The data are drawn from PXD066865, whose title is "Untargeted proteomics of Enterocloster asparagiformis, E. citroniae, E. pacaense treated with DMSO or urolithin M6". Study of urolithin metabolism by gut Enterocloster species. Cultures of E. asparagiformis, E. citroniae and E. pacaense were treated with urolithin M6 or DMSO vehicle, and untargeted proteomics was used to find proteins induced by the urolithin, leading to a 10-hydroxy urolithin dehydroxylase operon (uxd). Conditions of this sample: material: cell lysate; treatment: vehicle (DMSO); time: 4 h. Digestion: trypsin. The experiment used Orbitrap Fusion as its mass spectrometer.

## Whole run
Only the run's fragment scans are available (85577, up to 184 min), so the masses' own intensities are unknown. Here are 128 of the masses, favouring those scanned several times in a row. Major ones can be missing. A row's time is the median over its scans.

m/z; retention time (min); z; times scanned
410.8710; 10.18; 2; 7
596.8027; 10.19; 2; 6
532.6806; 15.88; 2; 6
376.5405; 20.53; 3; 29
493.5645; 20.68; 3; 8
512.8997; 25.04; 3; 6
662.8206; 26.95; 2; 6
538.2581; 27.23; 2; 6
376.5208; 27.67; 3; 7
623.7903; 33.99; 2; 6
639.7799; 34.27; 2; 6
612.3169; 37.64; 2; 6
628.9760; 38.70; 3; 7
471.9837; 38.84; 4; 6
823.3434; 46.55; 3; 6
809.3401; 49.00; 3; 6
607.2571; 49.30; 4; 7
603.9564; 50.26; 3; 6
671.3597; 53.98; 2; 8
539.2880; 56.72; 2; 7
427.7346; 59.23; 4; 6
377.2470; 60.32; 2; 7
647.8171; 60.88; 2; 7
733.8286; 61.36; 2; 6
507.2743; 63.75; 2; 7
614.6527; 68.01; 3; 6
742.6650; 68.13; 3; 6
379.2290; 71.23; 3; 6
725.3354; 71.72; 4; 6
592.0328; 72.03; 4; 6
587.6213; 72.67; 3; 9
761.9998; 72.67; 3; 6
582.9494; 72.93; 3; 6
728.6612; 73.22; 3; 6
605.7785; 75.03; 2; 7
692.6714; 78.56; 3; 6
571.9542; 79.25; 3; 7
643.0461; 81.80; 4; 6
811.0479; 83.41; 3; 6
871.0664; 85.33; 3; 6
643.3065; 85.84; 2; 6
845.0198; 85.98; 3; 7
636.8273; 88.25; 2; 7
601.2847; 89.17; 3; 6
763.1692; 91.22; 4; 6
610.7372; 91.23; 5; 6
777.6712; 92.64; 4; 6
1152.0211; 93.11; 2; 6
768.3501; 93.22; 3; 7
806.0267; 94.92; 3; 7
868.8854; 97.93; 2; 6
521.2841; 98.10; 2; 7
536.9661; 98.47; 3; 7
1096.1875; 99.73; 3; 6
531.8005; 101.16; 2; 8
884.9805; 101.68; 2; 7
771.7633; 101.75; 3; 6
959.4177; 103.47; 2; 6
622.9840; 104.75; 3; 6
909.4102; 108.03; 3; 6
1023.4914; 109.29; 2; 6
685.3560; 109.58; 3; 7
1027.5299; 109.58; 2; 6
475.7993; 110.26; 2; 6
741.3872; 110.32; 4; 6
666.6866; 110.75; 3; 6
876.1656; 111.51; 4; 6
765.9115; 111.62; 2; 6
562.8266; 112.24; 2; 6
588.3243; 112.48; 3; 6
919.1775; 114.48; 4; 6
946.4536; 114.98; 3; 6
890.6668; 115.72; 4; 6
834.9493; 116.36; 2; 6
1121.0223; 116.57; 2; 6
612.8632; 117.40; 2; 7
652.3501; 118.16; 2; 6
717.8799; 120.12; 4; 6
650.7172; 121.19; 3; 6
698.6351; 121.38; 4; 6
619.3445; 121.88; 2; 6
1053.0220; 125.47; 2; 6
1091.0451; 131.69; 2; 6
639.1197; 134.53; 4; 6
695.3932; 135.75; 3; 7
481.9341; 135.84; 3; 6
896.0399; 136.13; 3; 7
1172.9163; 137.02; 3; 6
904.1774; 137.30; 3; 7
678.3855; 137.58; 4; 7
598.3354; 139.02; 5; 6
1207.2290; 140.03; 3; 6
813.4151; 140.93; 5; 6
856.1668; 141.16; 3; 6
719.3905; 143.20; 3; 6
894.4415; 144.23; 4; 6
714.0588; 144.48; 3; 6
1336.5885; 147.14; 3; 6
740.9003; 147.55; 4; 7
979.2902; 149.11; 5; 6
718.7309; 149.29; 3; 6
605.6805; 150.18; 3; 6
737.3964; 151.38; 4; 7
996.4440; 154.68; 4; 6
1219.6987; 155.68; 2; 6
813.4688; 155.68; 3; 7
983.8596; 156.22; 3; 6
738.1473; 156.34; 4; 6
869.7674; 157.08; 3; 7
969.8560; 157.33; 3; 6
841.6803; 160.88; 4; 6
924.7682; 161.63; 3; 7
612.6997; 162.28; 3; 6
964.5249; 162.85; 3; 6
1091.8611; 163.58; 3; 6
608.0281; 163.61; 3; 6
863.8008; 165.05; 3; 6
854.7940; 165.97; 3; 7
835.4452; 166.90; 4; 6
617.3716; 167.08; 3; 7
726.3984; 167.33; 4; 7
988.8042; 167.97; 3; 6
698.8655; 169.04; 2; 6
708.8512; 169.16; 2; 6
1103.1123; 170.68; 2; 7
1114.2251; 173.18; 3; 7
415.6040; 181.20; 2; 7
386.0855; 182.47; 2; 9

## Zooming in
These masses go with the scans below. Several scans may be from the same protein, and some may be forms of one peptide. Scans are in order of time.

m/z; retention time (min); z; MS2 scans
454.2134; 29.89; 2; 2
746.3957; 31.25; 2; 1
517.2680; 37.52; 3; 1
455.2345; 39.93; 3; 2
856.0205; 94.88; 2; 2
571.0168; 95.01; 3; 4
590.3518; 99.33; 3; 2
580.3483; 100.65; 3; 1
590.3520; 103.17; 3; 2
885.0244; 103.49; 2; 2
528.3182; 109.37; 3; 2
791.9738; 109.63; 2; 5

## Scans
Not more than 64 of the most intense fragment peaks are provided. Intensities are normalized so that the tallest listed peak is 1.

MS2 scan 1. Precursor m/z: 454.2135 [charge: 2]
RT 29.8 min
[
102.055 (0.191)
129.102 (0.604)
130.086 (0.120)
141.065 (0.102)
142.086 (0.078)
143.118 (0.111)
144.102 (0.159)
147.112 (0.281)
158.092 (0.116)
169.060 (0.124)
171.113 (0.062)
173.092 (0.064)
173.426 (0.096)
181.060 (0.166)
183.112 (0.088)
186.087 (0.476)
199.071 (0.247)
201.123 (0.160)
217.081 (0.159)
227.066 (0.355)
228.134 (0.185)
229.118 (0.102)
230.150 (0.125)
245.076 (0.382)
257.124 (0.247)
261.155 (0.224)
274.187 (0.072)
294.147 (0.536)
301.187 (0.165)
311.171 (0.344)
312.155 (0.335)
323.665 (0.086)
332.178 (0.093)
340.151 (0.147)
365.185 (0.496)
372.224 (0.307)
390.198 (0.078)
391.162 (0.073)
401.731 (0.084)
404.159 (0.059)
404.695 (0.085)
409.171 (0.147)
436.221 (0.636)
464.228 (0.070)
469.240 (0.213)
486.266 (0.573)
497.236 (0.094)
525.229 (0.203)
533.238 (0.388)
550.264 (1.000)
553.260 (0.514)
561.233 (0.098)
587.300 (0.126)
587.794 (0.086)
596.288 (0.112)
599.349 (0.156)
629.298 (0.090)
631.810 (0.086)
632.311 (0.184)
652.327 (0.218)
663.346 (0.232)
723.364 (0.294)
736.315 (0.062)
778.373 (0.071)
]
Top hit: EDINAAM[+15.9949]K, probability 99%
From: Glyceraldehyde-3-phosphate dehydrogenase (gap, A0ABV1D812, Enterocloster hominis)
Explained peaks: 147.112 [y1], 294.147 [y2], 365.185 [y3], 436.221 [y4], 550.264 [y5], 663.346 [y6], 332.178 [y6 2+], 778.373 [y7], 245.076 [b2], 129.102 [y1-H2O], 130.086 [y1-NH3], 230.150 [y2-CH4SO], 301.187 [y3-CH4SO], 372.224 [y4-CH4SO], 486.266 [y5-CH4SO], 533.238 [y5-NH3], 599.349 [y6-CH4SO], 323.665 [y6-NH3 2+], 227.066 [b2-H2O], 340.151 [b3-H2O], 525.229 [b5-H2O], 102.055 [a1], 217.081 [a2], 257.124 [NAA internal], 404.159 [NAAM[+15.9949] internal]

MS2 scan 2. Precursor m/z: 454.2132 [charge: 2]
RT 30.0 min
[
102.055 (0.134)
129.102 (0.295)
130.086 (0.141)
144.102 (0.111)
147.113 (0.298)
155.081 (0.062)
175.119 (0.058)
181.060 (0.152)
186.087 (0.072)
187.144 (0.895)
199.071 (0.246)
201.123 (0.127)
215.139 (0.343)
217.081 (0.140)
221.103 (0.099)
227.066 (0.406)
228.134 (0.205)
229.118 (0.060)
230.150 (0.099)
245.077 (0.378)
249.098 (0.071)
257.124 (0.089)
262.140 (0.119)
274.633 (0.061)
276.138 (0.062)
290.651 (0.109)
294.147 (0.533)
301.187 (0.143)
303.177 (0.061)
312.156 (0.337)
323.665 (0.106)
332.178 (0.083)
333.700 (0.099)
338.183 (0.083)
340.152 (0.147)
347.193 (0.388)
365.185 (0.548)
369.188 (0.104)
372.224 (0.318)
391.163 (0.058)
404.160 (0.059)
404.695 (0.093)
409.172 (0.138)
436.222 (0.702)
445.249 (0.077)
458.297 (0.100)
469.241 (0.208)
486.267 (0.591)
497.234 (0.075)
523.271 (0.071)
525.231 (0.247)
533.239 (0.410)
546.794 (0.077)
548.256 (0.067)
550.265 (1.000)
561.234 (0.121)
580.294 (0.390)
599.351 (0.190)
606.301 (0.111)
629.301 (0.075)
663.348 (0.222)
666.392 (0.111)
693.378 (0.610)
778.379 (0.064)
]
Same precursor as scan 1 and at about the same time. Recurring here: that scan's y1, y2, y3, y4, y5, y6, y6 2+ and y7.
Top hit: EDINAAM[+15.9949]K, probability 99%
From: Glyceraldehyde-3-phosphate dehydrogenase (gap, A0ABV1D812, Enterocloster hominis)
Explained peaks: 147.113 [y1], 294.147 [y2], 365.185 [y3], 436.222 [y4], 550.265 [y5], 663.348 [y6], 332.178 [y6 2+], 778.379 [y7], 245.077 [b2], 129.102 [y1-H2O], 130.086 [y1-NH3], 230.150 [y2-CH4SO], 276.138 [y2-H2O], 301.187 [y3-CH4SO], 372.224 [y4-CH4SO], 486.267 [y5-CH4SO], 533.239 [y5-NH3], 599.351 [y6-CH4SO], 323.665 [y6-NH3 2+], 227.066 [b2-H2O], 340.152 [b3-H2O], 525.231 [b5-H2O], 102.055 [a1], 217.081 [a2], 186.087 [NA internal], 201.123 [DI-CO internal], 228.134 [IN internal], 229.118 [DI internal], 257.124 [NAA internal], 404.160 [NAAM[+15.9949] internal]

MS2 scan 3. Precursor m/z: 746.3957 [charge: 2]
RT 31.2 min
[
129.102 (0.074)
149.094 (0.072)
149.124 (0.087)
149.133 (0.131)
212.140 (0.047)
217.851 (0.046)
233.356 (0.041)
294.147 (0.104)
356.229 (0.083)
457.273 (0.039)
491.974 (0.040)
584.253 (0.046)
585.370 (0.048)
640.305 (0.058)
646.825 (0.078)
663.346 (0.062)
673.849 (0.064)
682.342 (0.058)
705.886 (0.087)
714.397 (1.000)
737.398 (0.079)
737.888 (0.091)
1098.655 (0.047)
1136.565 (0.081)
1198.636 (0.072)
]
Top hit: KAGVTKEDINAAM[+15.9949]K, probability 99%
From: Glyceraldehyde-3-phosphate dehydrogenase (gap, A0ABV1D812, Enterocloster hominis)
Explained peaks: 294.147 [y2], 663.346 [y6], 1136.565 [y10], 646.825 [y12 2+], 682.342 [y13 2+], 356.229 [b4], 457.273 [b5], 585.370 [b6], 1198.636 [b12], 129.102 [y1-H2O], 714.397 [precursor-CH4SO 2+], 737.888 [precursor-NH3 2+]

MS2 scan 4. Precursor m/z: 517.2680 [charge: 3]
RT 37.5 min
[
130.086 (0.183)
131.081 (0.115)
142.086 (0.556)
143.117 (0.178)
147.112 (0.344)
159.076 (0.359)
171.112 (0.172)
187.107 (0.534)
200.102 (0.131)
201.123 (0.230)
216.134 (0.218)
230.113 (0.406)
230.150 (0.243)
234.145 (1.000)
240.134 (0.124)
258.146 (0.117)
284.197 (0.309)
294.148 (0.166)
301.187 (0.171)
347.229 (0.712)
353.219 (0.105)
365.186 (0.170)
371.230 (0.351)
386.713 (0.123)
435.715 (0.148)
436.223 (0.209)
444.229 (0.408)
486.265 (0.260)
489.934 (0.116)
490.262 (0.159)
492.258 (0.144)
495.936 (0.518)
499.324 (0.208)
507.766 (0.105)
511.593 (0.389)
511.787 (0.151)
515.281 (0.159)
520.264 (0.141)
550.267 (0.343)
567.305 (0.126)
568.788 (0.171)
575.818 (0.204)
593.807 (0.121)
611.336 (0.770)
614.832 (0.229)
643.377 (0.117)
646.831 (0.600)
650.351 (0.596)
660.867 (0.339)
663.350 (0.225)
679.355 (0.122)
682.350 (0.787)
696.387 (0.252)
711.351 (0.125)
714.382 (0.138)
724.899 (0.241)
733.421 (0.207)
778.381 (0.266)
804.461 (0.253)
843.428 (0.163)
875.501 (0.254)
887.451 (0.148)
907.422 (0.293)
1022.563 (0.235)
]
Compared with scan 3, this peptide measures about 58.01 Da heavier. Recurring here: scan 3's y2, y6, y12 2+ and y13 2+. Moved by the same mass: that scan's b5 to 515.281, b6 to 643.377.
Top hit: K[+58.0055]AGVTKEDINAAM[+15.9949]K, probability 75%
From: Glyceraldehyde-3-phosphate dehydrogenase (gap, A0ABV1D812, Enterocloster hominis), if the peptide is right
Explained peaks: 147.112 [y1], 294.148 [y2], 365.186 [y3], 436.223 [y4], 550.267 [y5], 663.350 [y6], 778.381 [y7], 907.422 [y8], 568.788 [y10 2+], 646.831 [y12 2+], 682.350 [y13 2+], 258.146 [b2], 515.281 [b5], 643.377 [b6], 386.713 [b7 2+], 887.451 [b8], 444.229 [b8 2+], 130.086 [y1-NH3], 301.187 [y3-CH4SO], 486.265 [y5-CH4SO], 714.382 [y7-CH4SO], 843.428 [y8-CH4SO], 614.832 [y12-CH4SO 2+], 650.351 [y13-CH4SO 2+], 240.134 [b2-H2O], 435.715 [b8-NH3 2+], 492.258 [b9-NH3 2+], 230.150 [a2], 495.936 [precursor-CH4SO 3+], 511.593 [precursor-NH3 3+]

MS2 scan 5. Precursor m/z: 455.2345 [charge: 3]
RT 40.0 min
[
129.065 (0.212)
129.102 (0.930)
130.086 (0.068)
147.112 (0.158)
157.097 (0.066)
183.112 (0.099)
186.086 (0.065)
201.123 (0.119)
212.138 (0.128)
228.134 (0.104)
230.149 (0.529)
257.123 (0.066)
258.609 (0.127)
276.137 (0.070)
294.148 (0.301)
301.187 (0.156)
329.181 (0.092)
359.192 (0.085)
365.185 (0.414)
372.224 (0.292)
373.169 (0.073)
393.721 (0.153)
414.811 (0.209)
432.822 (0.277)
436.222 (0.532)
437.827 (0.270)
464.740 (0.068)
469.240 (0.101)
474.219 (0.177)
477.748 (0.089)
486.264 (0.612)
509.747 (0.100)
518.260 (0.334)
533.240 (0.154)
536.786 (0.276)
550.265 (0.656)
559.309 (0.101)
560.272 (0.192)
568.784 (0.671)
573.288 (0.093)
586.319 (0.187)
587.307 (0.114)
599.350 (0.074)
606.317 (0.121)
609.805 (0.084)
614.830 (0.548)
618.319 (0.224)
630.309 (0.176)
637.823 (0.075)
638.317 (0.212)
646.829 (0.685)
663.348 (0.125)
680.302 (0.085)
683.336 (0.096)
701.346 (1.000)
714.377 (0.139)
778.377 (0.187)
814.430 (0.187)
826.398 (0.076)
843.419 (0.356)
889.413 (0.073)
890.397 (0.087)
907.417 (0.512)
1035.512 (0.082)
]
Against scan 3, the neutral mass is about 128.10 Da lighter. Recurring here: scan 3's y2, y6 and y12 2+. Moved by the same mass: scan 3's b4 to 228.134 (b3 here), b5 to 329.181 (b4 here).
Top hit: AGVTKEDINAAM[+15.9949]K, probability 99%
From: Glyceraldehyde-3-phosphate dehydrogenase (gap, A0ABV1D812, Enterocloster hominis)
Explained peaks: 147.112 [y1], 294.148 [y2], 365.185 [y3], 436.222 [y4], 550.265 [y5], 663.348 [y6], 778.377 [y7], 907.417 [y8], 1035.512 [y9], 518.260 [y9 2+], 568.784 [y10 2+], 618.319 [y11 2+], 646.829 [y12 2+], 129.065 [b2], 228.134 [b3], 329.181 [b4], 586.319 [b6], 701.346 [b7], 814.430 [b8], 464.740 [b9 2+], 129.102 [y1-H2O], 130.086 [y1-NH3], 230.149 [y2-CH4SO], 276.137 [y2-H2O], 372.224 [y4-CH4SO], 486.264 [y5-CH4SO], 533.240 [y5-NH3], 599.350 [y6-CH4SO], 714.377 [y7-CH4SO], 843.419 [y8-CH4SO], 889.413 [y8-H2O], 890.397 [y8-NH3], 509.747 [y9-NH3 2+], 536.786 [y10-CH4SO 2+], 560.272 [y10-NH3 2+], 609.805 [y11-NH3 2+], 614.830 [y12-CH4SO 2+], 637.823 [y12-H2O 2+], 638.317 [y12-NH3 2+], 683.336 [b7-H2O], 301.187 [a4], 157.097 [GV internal], 183.112 [VT-H2O internal], 186.086 [NA internal], 201.123 [VT internal], 257.123 [NAA internal], 359.192 [TKE internal], 373.169 [KED internal], 474.219 [TKED internal]

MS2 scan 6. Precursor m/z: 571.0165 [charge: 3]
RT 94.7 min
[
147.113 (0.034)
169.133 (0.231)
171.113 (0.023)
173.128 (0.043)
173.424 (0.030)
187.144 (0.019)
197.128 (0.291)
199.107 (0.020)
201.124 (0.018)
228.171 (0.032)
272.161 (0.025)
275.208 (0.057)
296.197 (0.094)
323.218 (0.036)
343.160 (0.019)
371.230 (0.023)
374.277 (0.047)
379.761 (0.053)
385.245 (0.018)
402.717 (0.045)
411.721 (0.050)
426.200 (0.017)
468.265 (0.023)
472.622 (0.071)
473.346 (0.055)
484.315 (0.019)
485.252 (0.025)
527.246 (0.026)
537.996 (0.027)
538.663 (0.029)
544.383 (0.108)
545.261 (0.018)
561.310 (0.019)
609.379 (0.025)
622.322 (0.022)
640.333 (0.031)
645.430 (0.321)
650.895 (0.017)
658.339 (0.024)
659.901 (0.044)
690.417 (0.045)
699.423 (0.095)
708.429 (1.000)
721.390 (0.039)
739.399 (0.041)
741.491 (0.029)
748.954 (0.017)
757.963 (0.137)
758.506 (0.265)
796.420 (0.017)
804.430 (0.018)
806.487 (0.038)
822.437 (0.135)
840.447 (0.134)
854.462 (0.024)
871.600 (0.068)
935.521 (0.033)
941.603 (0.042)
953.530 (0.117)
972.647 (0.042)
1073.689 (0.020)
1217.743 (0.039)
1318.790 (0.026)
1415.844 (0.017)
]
Top hit: VPVPTGSTTILTAVVKK, probability 99%
From: Glyceraldehyde-3-phosphate dehydrogenase (gap, A0ABV1D812, Enterocloster hominis)
Explained peaks: 147.113 [y1], 275.208 [y2], 374.277 [y3], 473.346 [y4], 544.383 [y5], 645.430 [y6], 323.218 [y6 2+], 758.506 [y7], 379.761 [y7 2+], 871.600 [y8], 972.647 [y9], 1073.689 [y10], 1217.743 [y12], 609.379 [y12 2+], 1318.790 [y13], 659.901 [y13 2+], 1415.844 [y14], 708.429 [y14 2+], 472.622 [y14 3+], 757.963 [y15 2+], 806.487 [y16 2+], 537.996 [y16 3+], 197.128 [b2], 296.197 [b3], 739.399 [b8], 840.447 [b9], 953.530 [b10], 741.491 [y7-NH3], 650.895 [y13-H2O 2+], 699.423 [y14-H2O 2+], 748.954 [y15-H2O 2+], 721.390 [b8-H2O], 822.437 [b9-H2O], 935.521 [b10-H2O], 169.133 [a2], 171.113 [AV internal], 199.107 [PT internal], 228.171 [VK internal], 272.161 [TAV internal], 343.160 [PTGS internal], 371.230 [TAVV internal], 385.245 [LTAV internal], 545.261 [PTGSTT internal]

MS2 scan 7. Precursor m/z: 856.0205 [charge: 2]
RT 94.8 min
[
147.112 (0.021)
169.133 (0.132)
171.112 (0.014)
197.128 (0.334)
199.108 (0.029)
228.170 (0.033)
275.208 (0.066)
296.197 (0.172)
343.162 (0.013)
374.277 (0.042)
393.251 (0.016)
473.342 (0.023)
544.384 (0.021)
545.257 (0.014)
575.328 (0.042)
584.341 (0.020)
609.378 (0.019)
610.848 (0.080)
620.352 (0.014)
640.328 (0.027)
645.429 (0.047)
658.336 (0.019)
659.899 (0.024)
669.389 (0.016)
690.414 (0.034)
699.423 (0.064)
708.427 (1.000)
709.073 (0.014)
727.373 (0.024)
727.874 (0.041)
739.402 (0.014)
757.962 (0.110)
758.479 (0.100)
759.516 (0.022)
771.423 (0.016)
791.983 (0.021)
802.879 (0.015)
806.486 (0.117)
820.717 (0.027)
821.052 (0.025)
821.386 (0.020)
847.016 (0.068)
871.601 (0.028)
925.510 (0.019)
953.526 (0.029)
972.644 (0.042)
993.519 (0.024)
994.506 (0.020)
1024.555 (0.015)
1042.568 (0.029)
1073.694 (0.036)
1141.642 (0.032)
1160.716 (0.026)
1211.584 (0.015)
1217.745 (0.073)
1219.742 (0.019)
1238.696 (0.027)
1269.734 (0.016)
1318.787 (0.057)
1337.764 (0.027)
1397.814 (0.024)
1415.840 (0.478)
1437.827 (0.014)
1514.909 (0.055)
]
The same neutral mass as scan 6, at another charge and at about the same time. Shared peaks include scan 6's y12, y12 2+, y13, y13 2+, y14, y14 2+, y15 2+ and y16 2+.
Top hit: VPVPTGSTTILTAVVKK, probability 99%
From: Glyceraldehyde-3-phosphate dehydrogenase (gap, A0ABV1D812, Enterocloster hominis)
Explained peaks: 147.112 [y1], 275.208 [y2], 374.277 [y3], 473.342 [y4], 544.384 [y5], 645.429 [y6], 871.601 [y8], 972.644 [y9], 1073.694 [y10], 1160.716 [y11], 1217.745 [y12], 609.378 [y12 2+], 1318.787 [y13], 659.899 [y13 2+], 1415.840 [y14], 708.427 [y14 2+], 1514.909 [y15], 757.962 [y15 2+], 806.486 [y16 2+], 197.128 [b2], 296.197 [b3], 393.251 [b4], 739.402 [b8], 953.526 [b10], 1238.696 [b13], 1337.764 [b14], 1397.814 [y14-H2O], 699.423 [y14-H2O 2+], 169.133 [a2], 847.016 [precursor-H2O 2+], 171.112 [AV internal], 199.108 [PT internal], 228.170 [VK internal], 343.162 [PTGS internal], 545.257 [PTGSTT internal]

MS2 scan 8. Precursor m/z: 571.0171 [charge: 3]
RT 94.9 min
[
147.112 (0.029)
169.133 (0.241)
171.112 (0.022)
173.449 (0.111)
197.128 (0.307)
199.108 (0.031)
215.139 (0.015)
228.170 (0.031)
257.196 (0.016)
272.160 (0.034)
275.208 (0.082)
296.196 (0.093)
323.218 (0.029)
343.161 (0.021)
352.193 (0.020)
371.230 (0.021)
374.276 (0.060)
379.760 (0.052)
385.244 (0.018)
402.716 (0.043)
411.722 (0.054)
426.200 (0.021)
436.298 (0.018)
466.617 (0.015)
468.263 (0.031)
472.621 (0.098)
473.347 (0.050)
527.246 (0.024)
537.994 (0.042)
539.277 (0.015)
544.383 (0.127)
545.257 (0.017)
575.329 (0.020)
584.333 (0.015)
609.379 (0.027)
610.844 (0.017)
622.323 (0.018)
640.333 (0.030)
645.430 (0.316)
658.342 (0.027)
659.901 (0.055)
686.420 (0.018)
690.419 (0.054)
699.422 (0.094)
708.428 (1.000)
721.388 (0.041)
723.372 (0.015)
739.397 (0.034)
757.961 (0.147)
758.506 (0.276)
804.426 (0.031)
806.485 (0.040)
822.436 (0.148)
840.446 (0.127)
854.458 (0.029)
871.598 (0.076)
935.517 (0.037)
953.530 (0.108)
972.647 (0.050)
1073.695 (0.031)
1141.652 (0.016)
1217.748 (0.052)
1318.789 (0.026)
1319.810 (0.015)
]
Same precursor as scan 6 and at about the same time. Recurring here: that scan's y12 2+, y13, y13 2+, y14 2+, y14 3+, y15 2+, y16 2+ and y16 3+.
Top hit: VPVPTGSTTILTAVVKK, probability 99%
From: Glyceraldehyde-3-phosphate dehydrogenase (gap, A0ABV1D812, Enterocloster hominis)
Explained peaks: 147.112 [y1], 275.208 [y2], 374.276 [y3], 473.347 [y4], 544.383 [y5], 645.430 [y6], 323.218 [y6 2+], 758.506 [y7], 379.760 [y7 2+], 871.598 [y8], 436.298 [y8 2+], 972.647 [y9], 1073.695 [y10], 1217.748 [y12], 609.379 [y12 2+], 1318.789 [y13], 659.901 [y13 2+], 708.428 [y14 2+], 472.621 [y14 3+], 757.961 [y15 2+], 806.485 [y16 2+], 537.994 [y16 3+], 197.128 [b2], 296.196 [b3], 739.397 [b8], 840.446 [b9], 953.530 [b10], 257.196 [y2-H2O], 699.422 [y14-H2O 2+], 721.388 [b8-H2O], 822.436 [b9-H2O], 935.517 [b10-H2O], 169.133 [a2], 171.112 [AV internal], 199.108 [PT internal], 215.139 [TI internal], 228.170 [VK internal], 272.160 [TAV internal], 343.161 [PTGS internal], 371.230 [TAVV internal], 385.244 [LTAV internal], 545.257 [PTGSTT internal]

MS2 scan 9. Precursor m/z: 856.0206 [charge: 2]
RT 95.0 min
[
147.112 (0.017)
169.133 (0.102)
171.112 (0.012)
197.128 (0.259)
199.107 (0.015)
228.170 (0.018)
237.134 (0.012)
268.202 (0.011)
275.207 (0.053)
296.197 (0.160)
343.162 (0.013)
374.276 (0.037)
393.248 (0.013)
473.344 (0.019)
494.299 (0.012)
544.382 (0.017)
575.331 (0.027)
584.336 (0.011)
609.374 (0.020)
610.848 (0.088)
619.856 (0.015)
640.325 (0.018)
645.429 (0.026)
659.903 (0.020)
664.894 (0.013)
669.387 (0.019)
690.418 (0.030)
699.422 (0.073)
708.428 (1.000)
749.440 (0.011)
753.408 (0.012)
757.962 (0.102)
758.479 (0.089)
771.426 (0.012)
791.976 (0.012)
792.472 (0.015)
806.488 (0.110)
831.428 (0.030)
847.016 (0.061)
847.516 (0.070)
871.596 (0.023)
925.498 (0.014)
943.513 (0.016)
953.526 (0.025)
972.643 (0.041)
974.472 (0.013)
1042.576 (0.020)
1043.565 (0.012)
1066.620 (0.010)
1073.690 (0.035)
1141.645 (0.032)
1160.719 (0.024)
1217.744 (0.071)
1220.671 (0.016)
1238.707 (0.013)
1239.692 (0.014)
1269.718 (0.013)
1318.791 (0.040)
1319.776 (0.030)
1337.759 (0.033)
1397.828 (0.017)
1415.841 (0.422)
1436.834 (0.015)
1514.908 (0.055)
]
Same precursor as scan 7 and at about the same time. Shared peaks include that scan's y12 2+, y13, y13 2+, y14, y14 2+, y15, y15 2+ and y16 2+.
Top hit: VPVPTGSTTILTAVVKK, probability 99%
From: Glyceraldehyde-3-phosphate dehydrogenase (gap, A0ABV1D812, Enterocloster hominis)
Explained peaks: 147.112 [y1], 275.207 [y2], 374.276 [y3], 473.344 [y4], 544.382 [y5], 645.429 [y6], 871.596 [y8], 972.643 [y9], 1073.690 [y10], 1160.719 [y11], 1217.744 [y12], 609.374 [y12 2+], 1318.791 [y13], 659.903 [y13 2+], 1415.841 [y14], 708.428 [y14 2+], 1514.908 [y15], 757.962 [y15 2+], 806.488 [y16 2+], 197.128 [b2], 296.197 [b3], 393.248 [b4], 494.299 [b5], 953.526 [b10], 1066.620 [b11], 1238.707 [b13], 1337.759 [b14], 1436.834 [b15], 1397.828 [y14-H2O], 699.422 [y14-H2O 2+], 749.440 [y15-NH3 2+], 1220.671 [b13-H2O], 169.133 [a2], 268.202 [a3], 847.016 [precursor-H2O 2+], 847.516 [precursor-NH3 2+], 171.112 [AV internal], 199.107 [PT internal], 228.170 [VK internal], 343.162 [PTGS internal]

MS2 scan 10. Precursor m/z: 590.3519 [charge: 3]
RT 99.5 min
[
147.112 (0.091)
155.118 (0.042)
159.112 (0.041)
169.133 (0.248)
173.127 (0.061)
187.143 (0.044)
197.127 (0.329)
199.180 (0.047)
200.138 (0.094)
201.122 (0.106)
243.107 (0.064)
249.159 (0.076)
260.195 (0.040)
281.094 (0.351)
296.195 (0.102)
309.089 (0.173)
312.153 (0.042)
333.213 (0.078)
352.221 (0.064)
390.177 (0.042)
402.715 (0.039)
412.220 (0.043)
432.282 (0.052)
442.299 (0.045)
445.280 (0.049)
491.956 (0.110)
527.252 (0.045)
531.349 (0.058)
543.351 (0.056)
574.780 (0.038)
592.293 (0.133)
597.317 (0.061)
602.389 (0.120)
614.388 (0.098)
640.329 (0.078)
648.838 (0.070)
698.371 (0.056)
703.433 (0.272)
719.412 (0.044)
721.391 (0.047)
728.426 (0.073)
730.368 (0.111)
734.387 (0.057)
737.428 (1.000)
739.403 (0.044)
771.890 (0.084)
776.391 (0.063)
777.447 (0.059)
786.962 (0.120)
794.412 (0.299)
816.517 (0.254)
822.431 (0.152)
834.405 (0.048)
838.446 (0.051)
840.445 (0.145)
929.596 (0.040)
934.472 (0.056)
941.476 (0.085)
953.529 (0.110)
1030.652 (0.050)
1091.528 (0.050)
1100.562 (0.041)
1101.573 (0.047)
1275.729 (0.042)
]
Compared with scan 8, this peptide measures about 58.00 Da heavier. Shared peaks include scan 8's b2, b3, b8, b9, b10 and y1. Moved by the same mass: scan 8's y2 to 333.213, y3 to 432.282, y4 to 531.349, y5 to 602.389, y6 to 703.433.
Top hit: VPVPTGSTTILTAVVK[+58.0055]K, probability 75%
From: Glyceraldehyde-3-phosphate dehydrogenase (gap, A0ABV1D812, Enterocloster hominis), if the peptide is right
Explained peaks: 147.112 [y1], 333.213 [y2], 432.282 [y3], 531.349 [y4], 602.389 [y5], 703.433 [y6], 352.221 [y6 2+], 816.517 [y7], 929.596 [y8], 1030.652 [y9], 737.428 [y14 2+], 491.956 [y14 3+], 786.962 [y15 2+], 197.127 [b2], 296.195 [b3], 739.403 [b8], 840.445 [b9], 953.529 [b10], 728.426 [y14-H2O 2+], 721.391 [b8-H2O], 822.431 [b9-H2O], 169.133 [a2]

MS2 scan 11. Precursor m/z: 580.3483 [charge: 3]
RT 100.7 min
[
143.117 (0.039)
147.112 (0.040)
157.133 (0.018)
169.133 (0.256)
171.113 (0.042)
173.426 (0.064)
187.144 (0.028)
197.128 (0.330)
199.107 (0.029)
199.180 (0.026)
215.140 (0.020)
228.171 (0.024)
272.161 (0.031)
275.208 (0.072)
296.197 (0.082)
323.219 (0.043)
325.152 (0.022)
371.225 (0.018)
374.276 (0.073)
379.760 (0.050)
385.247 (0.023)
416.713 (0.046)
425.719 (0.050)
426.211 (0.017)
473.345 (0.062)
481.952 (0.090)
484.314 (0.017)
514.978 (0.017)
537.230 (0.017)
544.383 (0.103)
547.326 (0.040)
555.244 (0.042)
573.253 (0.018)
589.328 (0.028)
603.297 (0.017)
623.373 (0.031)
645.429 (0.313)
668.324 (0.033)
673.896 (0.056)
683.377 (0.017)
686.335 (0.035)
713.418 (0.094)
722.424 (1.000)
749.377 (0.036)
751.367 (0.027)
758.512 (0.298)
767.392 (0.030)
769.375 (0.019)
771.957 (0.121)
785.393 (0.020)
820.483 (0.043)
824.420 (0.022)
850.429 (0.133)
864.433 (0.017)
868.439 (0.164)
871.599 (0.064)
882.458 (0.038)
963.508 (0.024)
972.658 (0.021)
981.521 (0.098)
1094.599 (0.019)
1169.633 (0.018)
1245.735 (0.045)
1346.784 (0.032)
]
Against scan 8, this peptide measures about 27.99 Da heavier. The peaks in common include that scan's y3, y4, y5, y6, y6 2+, y7, y7 2+ and y8. Shifted by that mass, divided by the ion's charge: that scan's b8 to 767.392, b9 to 868.439, b10 to 981.521, y12 to 1245.735, y12 2+ to 623.373.
Top hit: VPVPTGS[+27.9949]TTILTAVVKK, probability 70%; or VPVPTGST[+27.9949]TILTAVVKK, probability 20%
The site of the modification is ambiguous.
From: Glyceraldehyde-3-phosphate dehydrogenase (gap, A0ABV1D812, Enterocloster hominis)
Explained peaks, taking the likeliest candidate: 147.112 [y1], 275.208 [y2], 374.276 [y3], 473.345 [y4], 544.383 [y5], 645.429 [y6], 323.219 [y6 2+], 758.512 [y7], 379.760 [y7 2+], 871.599 [y8], 1245.735 [y12], 623.373 [y12 2+], 1346.784 [y13], 673.896 [y13 2+], 722.424 [y14 2+], 481.952 [y14 3+], 771.957 [y15 2+], 514.978 [y15 3+], 820.483 [y16 2+], 547.326 [y16 3+], 197.128 [b2], 296.197 [b3], 767.392 [b8], 868.439 [b9], 981.521 [b10], 1094.599 [b11], 713.418 [y14-H2O 2+], 749.377 [b8-H2O], 850.429 [b9-H2O], 963.508 [b10-H2O], 169.133 [a2], 143.117 [AV-CO internal], 171.113 [AV internal], 187.144 [TI-CO internal], 199.107 [PT internal], 215.140 [TI internal], 228.171 [VK internal], 272.161 [TAV internal], 385.247 [LTAV internal], 573.253 [PTGS[+27.9949]TT internal]

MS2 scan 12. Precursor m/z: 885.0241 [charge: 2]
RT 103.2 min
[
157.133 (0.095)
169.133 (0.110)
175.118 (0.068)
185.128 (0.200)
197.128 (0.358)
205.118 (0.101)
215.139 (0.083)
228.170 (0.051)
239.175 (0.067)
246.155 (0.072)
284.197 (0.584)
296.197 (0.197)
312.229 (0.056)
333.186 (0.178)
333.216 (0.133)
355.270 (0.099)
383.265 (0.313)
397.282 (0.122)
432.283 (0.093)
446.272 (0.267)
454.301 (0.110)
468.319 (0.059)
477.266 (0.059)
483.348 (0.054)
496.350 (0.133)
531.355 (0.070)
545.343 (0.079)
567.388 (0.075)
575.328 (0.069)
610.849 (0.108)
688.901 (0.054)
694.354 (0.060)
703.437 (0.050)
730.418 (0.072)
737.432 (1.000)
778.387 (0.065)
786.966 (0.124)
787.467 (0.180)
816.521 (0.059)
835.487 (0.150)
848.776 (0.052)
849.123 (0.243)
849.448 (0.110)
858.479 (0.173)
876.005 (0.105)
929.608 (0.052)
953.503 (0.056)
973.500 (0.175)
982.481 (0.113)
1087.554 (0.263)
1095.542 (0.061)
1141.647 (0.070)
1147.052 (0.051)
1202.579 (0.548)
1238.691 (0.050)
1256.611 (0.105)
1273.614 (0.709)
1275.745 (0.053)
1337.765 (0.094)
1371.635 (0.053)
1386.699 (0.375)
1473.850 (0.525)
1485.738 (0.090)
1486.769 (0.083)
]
Top hit: VPVPTGSTTILTAVVK[+58.0055]K, probability 40%; or VPVPTGSTTILTAVVKK[+58.0055], probability 35%
The site of the modification is ambiguous.
From: Glyceraldehyde-3-phosphate dehydrogenase (gap, A0ABV1D812, Enterocloster hominis), if the peptide is right
Explained peaks, taking the likeliest candidate: 333.216 [y2], 432.283 [y3], 531.355 [y4], 703.437 [y6], 816.521 [y7], 929.608 [y8], 1275.745 [y12], 688.901 [y13 2+], 1473.850 [y14], 737.432 [y14 2+], 786.966 [y15 2+], 835.487 [y16 2+], 197.128 [b2], 296.197 [b3], 1238.691 [b13], 1337.765 [b14], 169.133 [a2], 876.005 [precursor-H2O 2+], 787.467 [y15 2+ iso1]

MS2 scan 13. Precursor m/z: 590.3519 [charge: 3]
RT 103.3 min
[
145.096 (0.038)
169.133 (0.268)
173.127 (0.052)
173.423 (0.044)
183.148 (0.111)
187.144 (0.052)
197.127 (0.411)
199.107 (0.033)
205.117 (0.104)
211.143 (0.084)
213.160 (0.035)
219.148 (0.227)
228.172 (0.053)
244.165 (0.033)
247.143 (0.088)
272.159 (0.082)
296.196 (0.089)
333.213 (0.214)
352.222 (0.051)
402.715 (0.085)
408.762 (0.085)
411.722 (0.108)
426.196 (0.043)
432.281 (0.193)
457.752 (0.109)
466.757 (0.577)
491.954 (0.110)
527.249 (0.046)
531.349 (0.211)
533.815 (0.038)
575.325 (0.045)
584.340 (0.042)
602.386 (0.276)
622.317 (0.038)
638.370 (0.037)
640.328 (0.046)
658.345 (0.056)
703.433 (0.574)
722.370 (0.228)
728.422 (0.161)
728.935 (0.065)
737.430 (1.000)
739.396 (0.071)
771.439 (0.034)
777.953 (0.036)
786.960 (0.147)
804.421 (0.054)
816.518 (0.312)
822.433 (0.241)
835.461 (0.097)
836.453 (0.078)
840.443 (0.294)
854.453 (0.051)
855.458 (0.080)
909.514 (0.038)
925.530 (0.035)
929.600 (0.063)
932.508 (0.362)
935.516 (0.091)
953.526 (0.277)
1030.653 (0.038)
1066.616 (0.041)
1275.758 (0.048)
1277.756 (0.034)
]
Compared with scan 8, the neutral mass is about 58.00 Da heavier. Shared peaks include scan 8's b2, b3, b8, b9 and b10. Moved by the same mass: that scan's y1 to 205.117, y2 to 333.213, y3 to 432.281, y4 to 531.349, y5 to 602.386.
Top hit: VPVPTGSTTILTAVVKK[+58.0055], probability 65%; or VPVPTGSTTILTAVVK[+58.0055]K, probability 10%
The site of the modification is ambiguous.
From: Glyceraldehyde-3-phosphate dehydrogenase (gap, A0ABV1D812, Enterocloster hominis), if the peptide is right
Explained peaks, taking the likeliest candidate: 205.117 [y1], 333.213 [y2], 432.281 [y3], 531.349 [y4], 602.386 [y5], 703.433 [y6], 352.222 [y6 2+], 816.518 [y7], 408.762 [y7 2+], 929.600 [y8], 1030.653 [y9], 1275.758 [y12], 737.430 [y14 2+], 491.954 [y14 3+], 786.960 [y15 2+], 197.127 [b2], 296.196 [b3], 739.396 [b8], 840.443 [b9], 953.526 [b10], 1066.616 [b11], 728.422 [y14-H2O 2+], 777.953 [y15-H2O 2+], 822.433 [b9-H2O], 935.516 [b10-H2O], 169.133 [a2], 925.530 [a10], 199.107 [PT internal], 228.172 [VK internal], 272.159 [TAV internal]

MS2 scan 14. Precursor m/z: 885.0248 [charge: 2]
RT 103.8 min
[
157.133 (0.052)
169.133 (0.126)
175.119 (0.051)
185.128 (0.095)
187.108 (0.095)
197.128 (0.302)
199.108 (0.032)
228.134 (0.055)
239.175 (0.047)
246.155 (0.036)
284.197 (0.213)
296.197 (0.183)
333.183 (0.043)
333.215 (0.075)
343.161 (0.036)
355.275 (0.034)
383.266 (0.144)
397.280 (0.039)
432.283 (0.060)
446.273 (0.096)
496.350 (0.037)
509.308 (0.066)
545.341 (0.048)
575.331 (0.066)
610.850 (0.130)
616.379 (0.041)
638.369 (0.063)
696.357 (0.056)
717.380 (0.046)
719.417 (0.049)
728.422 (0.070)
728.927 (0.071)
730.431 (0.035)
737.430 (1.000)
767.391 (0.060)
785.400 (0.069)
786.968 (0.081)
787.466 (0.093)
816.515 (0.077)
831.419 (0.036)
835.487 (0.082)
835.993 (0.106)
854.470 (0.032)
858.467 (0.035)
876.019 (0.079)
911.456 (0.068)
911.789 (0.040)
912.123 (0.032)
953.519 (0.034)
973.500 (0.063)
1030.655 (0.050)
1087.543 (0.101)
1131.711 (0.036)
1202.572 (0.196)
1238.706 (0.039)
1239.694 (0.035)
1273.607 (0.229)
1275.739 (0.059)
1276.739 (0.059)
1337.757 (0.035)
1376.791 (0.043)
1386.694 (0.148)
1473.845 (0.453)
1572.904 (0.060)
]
Relative to scan 8, this peptide measures about 58.01 Da heavier. Recurring here: scan 8's b2, b3 and b10. Shifted by that mass: scan 8's y2 to 333.215, y3 to 432.283, y7 to 816.515, y9 to 1030.655, y10 to 1131.711.
Top hit: VPVPTGSTTILTAVVK[+58.0055]K, probability 55%; or VPVPTGSTTILTAVVKK[+58.0055], probability 20%
The site of the modification is ambiguous.
From: Glyceraldehyde-3-phosphate dehydrogenase (gap, A0ABV1D812, Enterocloster hominis), if the peptide is right
Explained peaks, taking the likeliest candidate: 333.215 [y2], 432.283 [y3], 816.515 [y7], 1030.655 [y9], 1131.711 [y10], 1275.739 [y12], 638.369 [y12 2+], 1376.791 [y13], 1473.845 [y14], 737.430 [y14 2+], 1572.904 [y15], 786.968 [y15 2+], 835.487 [y16 2+], 197.128 [b2], 296.197 [b3], 953.519 [b10], 1238.706 [b13], 1337.757 [b14], 728.422 [y14-H2O 2+], 728.927 [y14-NH3 2+], 169.133 [a2], 876.019 [precursor-H2O 2+], 199.108 [PT internal], 343.161 [PTGS internal], 787.466 [y15 2+ iso1], 835.993 [y16 2+ iso1], 1276.739 [y12 iso1]

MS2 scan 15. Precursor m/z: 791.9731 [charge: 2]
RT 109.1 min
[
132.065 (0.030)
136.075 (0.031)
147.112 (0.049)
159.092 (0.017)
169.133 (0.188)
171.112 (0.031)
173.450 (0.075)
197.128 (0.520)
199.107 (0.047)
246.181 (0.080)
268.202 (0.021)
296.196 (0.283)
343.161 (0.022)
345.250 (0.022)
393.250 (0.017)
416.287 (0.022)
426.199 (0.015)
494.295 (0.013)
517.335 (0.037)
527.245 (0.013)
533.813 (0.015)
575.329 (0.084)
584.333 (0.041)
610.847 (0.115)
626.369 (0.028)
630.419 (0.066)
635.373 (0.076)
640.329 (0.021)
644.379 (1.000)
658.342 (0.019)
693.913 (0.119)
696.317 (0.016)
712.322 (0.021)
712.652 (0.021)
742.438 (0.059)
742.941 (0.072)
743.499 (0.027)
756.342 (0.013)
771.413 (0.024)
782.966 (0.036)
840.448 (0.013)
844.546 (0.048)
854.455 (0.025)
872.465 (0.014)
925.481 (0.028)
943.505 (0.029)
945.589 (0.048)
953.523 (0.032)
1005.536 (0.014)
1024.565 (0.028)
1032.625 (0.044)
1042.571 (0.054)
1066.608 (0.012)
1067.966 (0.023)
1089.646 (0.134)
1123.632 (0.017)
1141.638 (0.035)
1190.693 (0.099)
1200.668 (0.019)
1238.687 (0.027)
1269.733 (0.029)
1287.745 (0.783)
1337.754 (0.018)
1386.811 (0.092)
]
Against scan 7, this peptide measures about 128.09 Da lighter. Recurring here: that scan's b2, b3, b4, b10, b13, b14 and y1. Moved by the same mass: scan 7's y3 to 246.181 (y2 here), y4 to 345.250 (y3 here), y5 to 416.287 (y4 here), y6 to 517.335 (y5 here), y8 to 743.499 (y7 here).
Top hit: VPVPTGSTTILTAVVK, probability 99%
From: Glyceraldehyde-3-phosphate dehydrogenase (gap, A0ABV1D812, Enterocloster hominis)
Explained peaks: 147.112 [y1], 246.181 [y2], 345.250 [y3], 416.287 [y4], 517.335 [y5], 630.419 [y6], 743.499 [y7], 844.546 [y8], 945.589 [y9], 1032.625 [y10], 1089.646 [y11], 1190.693 [y12], 1287.745 [y13], 644.379 [y13 2+], 1386.811 [y14], 693.913 [y14 2+], 742.438 [y15 2+], 197.128 [b2], 296.196 [b3], 393.250 [b4], 494.295 [b5], 840.448 [b9], 953.523 [b10], 1066.608 [b11], 1238.687 [b13], 1337.754 [b14], 1269.733 [y13-H2O], 635.373 [y13-H2O 2+], 169.133 [a2], 268.202 [a3], 782.966 [precursor-H2O 2+], 171.112 [AV internal], 199.107 [PT internal], 343.161 [PTGS internal], 742.941 [y15 2+ iso1]

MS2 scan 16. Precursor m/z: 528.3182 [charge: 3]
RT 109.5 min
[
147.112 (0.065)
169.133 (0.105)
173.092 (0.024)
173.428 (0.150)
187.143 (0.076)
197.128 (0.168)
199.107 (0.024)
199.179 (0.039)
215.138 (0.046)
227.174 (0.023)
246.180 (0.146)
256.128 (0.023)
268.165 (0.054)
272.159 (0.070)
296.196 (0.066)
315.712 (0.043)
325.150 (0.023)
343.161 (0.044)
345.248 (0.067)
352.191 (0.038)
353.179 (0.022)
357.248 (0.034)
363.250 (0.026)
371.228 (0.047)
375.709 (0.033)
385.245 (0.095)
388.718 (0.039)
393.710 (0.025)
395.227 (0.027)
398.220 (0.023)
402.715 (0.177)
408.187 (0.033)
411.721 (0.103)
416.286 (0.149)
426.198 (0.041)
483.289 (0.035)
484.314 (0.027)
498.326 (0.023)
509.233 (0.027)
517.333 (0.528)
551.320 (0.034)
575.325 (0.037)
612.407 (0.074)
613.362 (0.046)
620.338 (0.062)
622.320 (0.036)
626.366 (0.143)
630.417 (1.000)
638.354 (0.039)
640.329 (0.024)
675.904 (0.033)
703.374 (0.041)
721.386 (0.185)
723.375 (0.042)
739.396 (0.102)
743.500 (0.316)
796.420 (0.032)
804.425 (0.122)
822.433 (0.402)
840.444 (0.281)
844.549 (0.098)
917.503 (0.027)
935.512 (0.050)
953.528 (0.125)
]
Same neutral mass as scan 15, at another charge and at about the same time. Recurring here: that scan's y1, y2, y3, y4, y5, y6, y7 and y8.
Top hit: VPVPTGSTTILTAVVK, probability 99%
From: Glyceraldehyde-3-phosphate dehydrogenase (gap, A0ABV1D812, Enterocloster hominis)
Explained peaks: 147.112 [y1], 246.180 [y2], 345.248 [y3], 416.286 [y4], 517.333 [y5], 630.417 [y6], 315.712 [y6 2+], 743.500 [y7], 844.549 [y8], 197.128 [b2], 296.196 [b3], 551.320 [b6], 638.354 [b7], 739.396 [b8], 840.444 [b9], 953.528 [b10], 612.407 [y6-H2O], 363.250 [y7-H2O 2+], 620.338 [b7-H2O], 721.386 [b8-H2O], 822.433 [b9-H2O], 935.512 [b10-H2O], 169.133 [a2], 173.092 [TA internal], 187.143 [TI-CO internal], 199.107 [PT internal], 199.179 [IL-CO internal], 215.138 [TI internal], 227.174 [IL internal], 256.128 [PTG internal], 272.159 [TAV internal], 343.161 [PTGS internal], 371.228 [TAVV internal], 385.245 [LTAV internal], 395.227 [PVPT internal]

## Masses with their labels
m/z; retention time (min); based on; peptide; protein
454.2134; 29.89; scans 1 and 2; EDINAAM[+15.9949]K; gap
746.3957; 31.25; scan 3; KAGVTKEDINAAM[+15.9949]K; gap
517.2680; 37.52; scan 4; K[+58.0055]AGVTKEDINAAM[+15.9949]K (uncertain); gap, if the peptide is right
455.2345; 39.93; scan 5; AGVTKEDINAAM[+15.9949]K; gap
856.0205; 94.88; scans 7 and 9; VPVPTGSTTILTAVVKK; gap
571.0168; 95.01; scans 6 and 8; VPVPTGSTTILTAVVKK; gap
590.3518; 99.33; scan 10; VPVPTGSTTILTAVVK[+58.0055]K (uncertain); gap, if the peptide is right
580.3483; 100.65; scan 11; VPVPTGS[+27.9949]TTILTAVVKK (site uncertain); gap
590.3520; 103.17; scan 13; VPVPTGSTTILTAVVKK[+58.0055] (uncertain); gap, if the peptide is right
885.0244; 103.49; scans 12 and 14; VPVPTGSTTILTAVVK[+58.0055]K (uncertain); gap, if the peptide is right
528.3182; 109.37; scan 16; VPVPTGSTTILTAVVK; gap
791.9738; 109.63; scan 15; VPVPTGSTTILTAVVK; gap

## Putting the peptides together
- Scans 1, 2, 3, 5, 6, 7, 8, 9, 11, 15 and 16: 5 peptides of Glyceraldehyde-3-phosphate dehydrogenase (gap, A0ABV1D812, Enterocloster hominis). These scans cover residues 242-271 of its 343 residues. Scans 4, 10, 12, 13 and 14 may belong here too.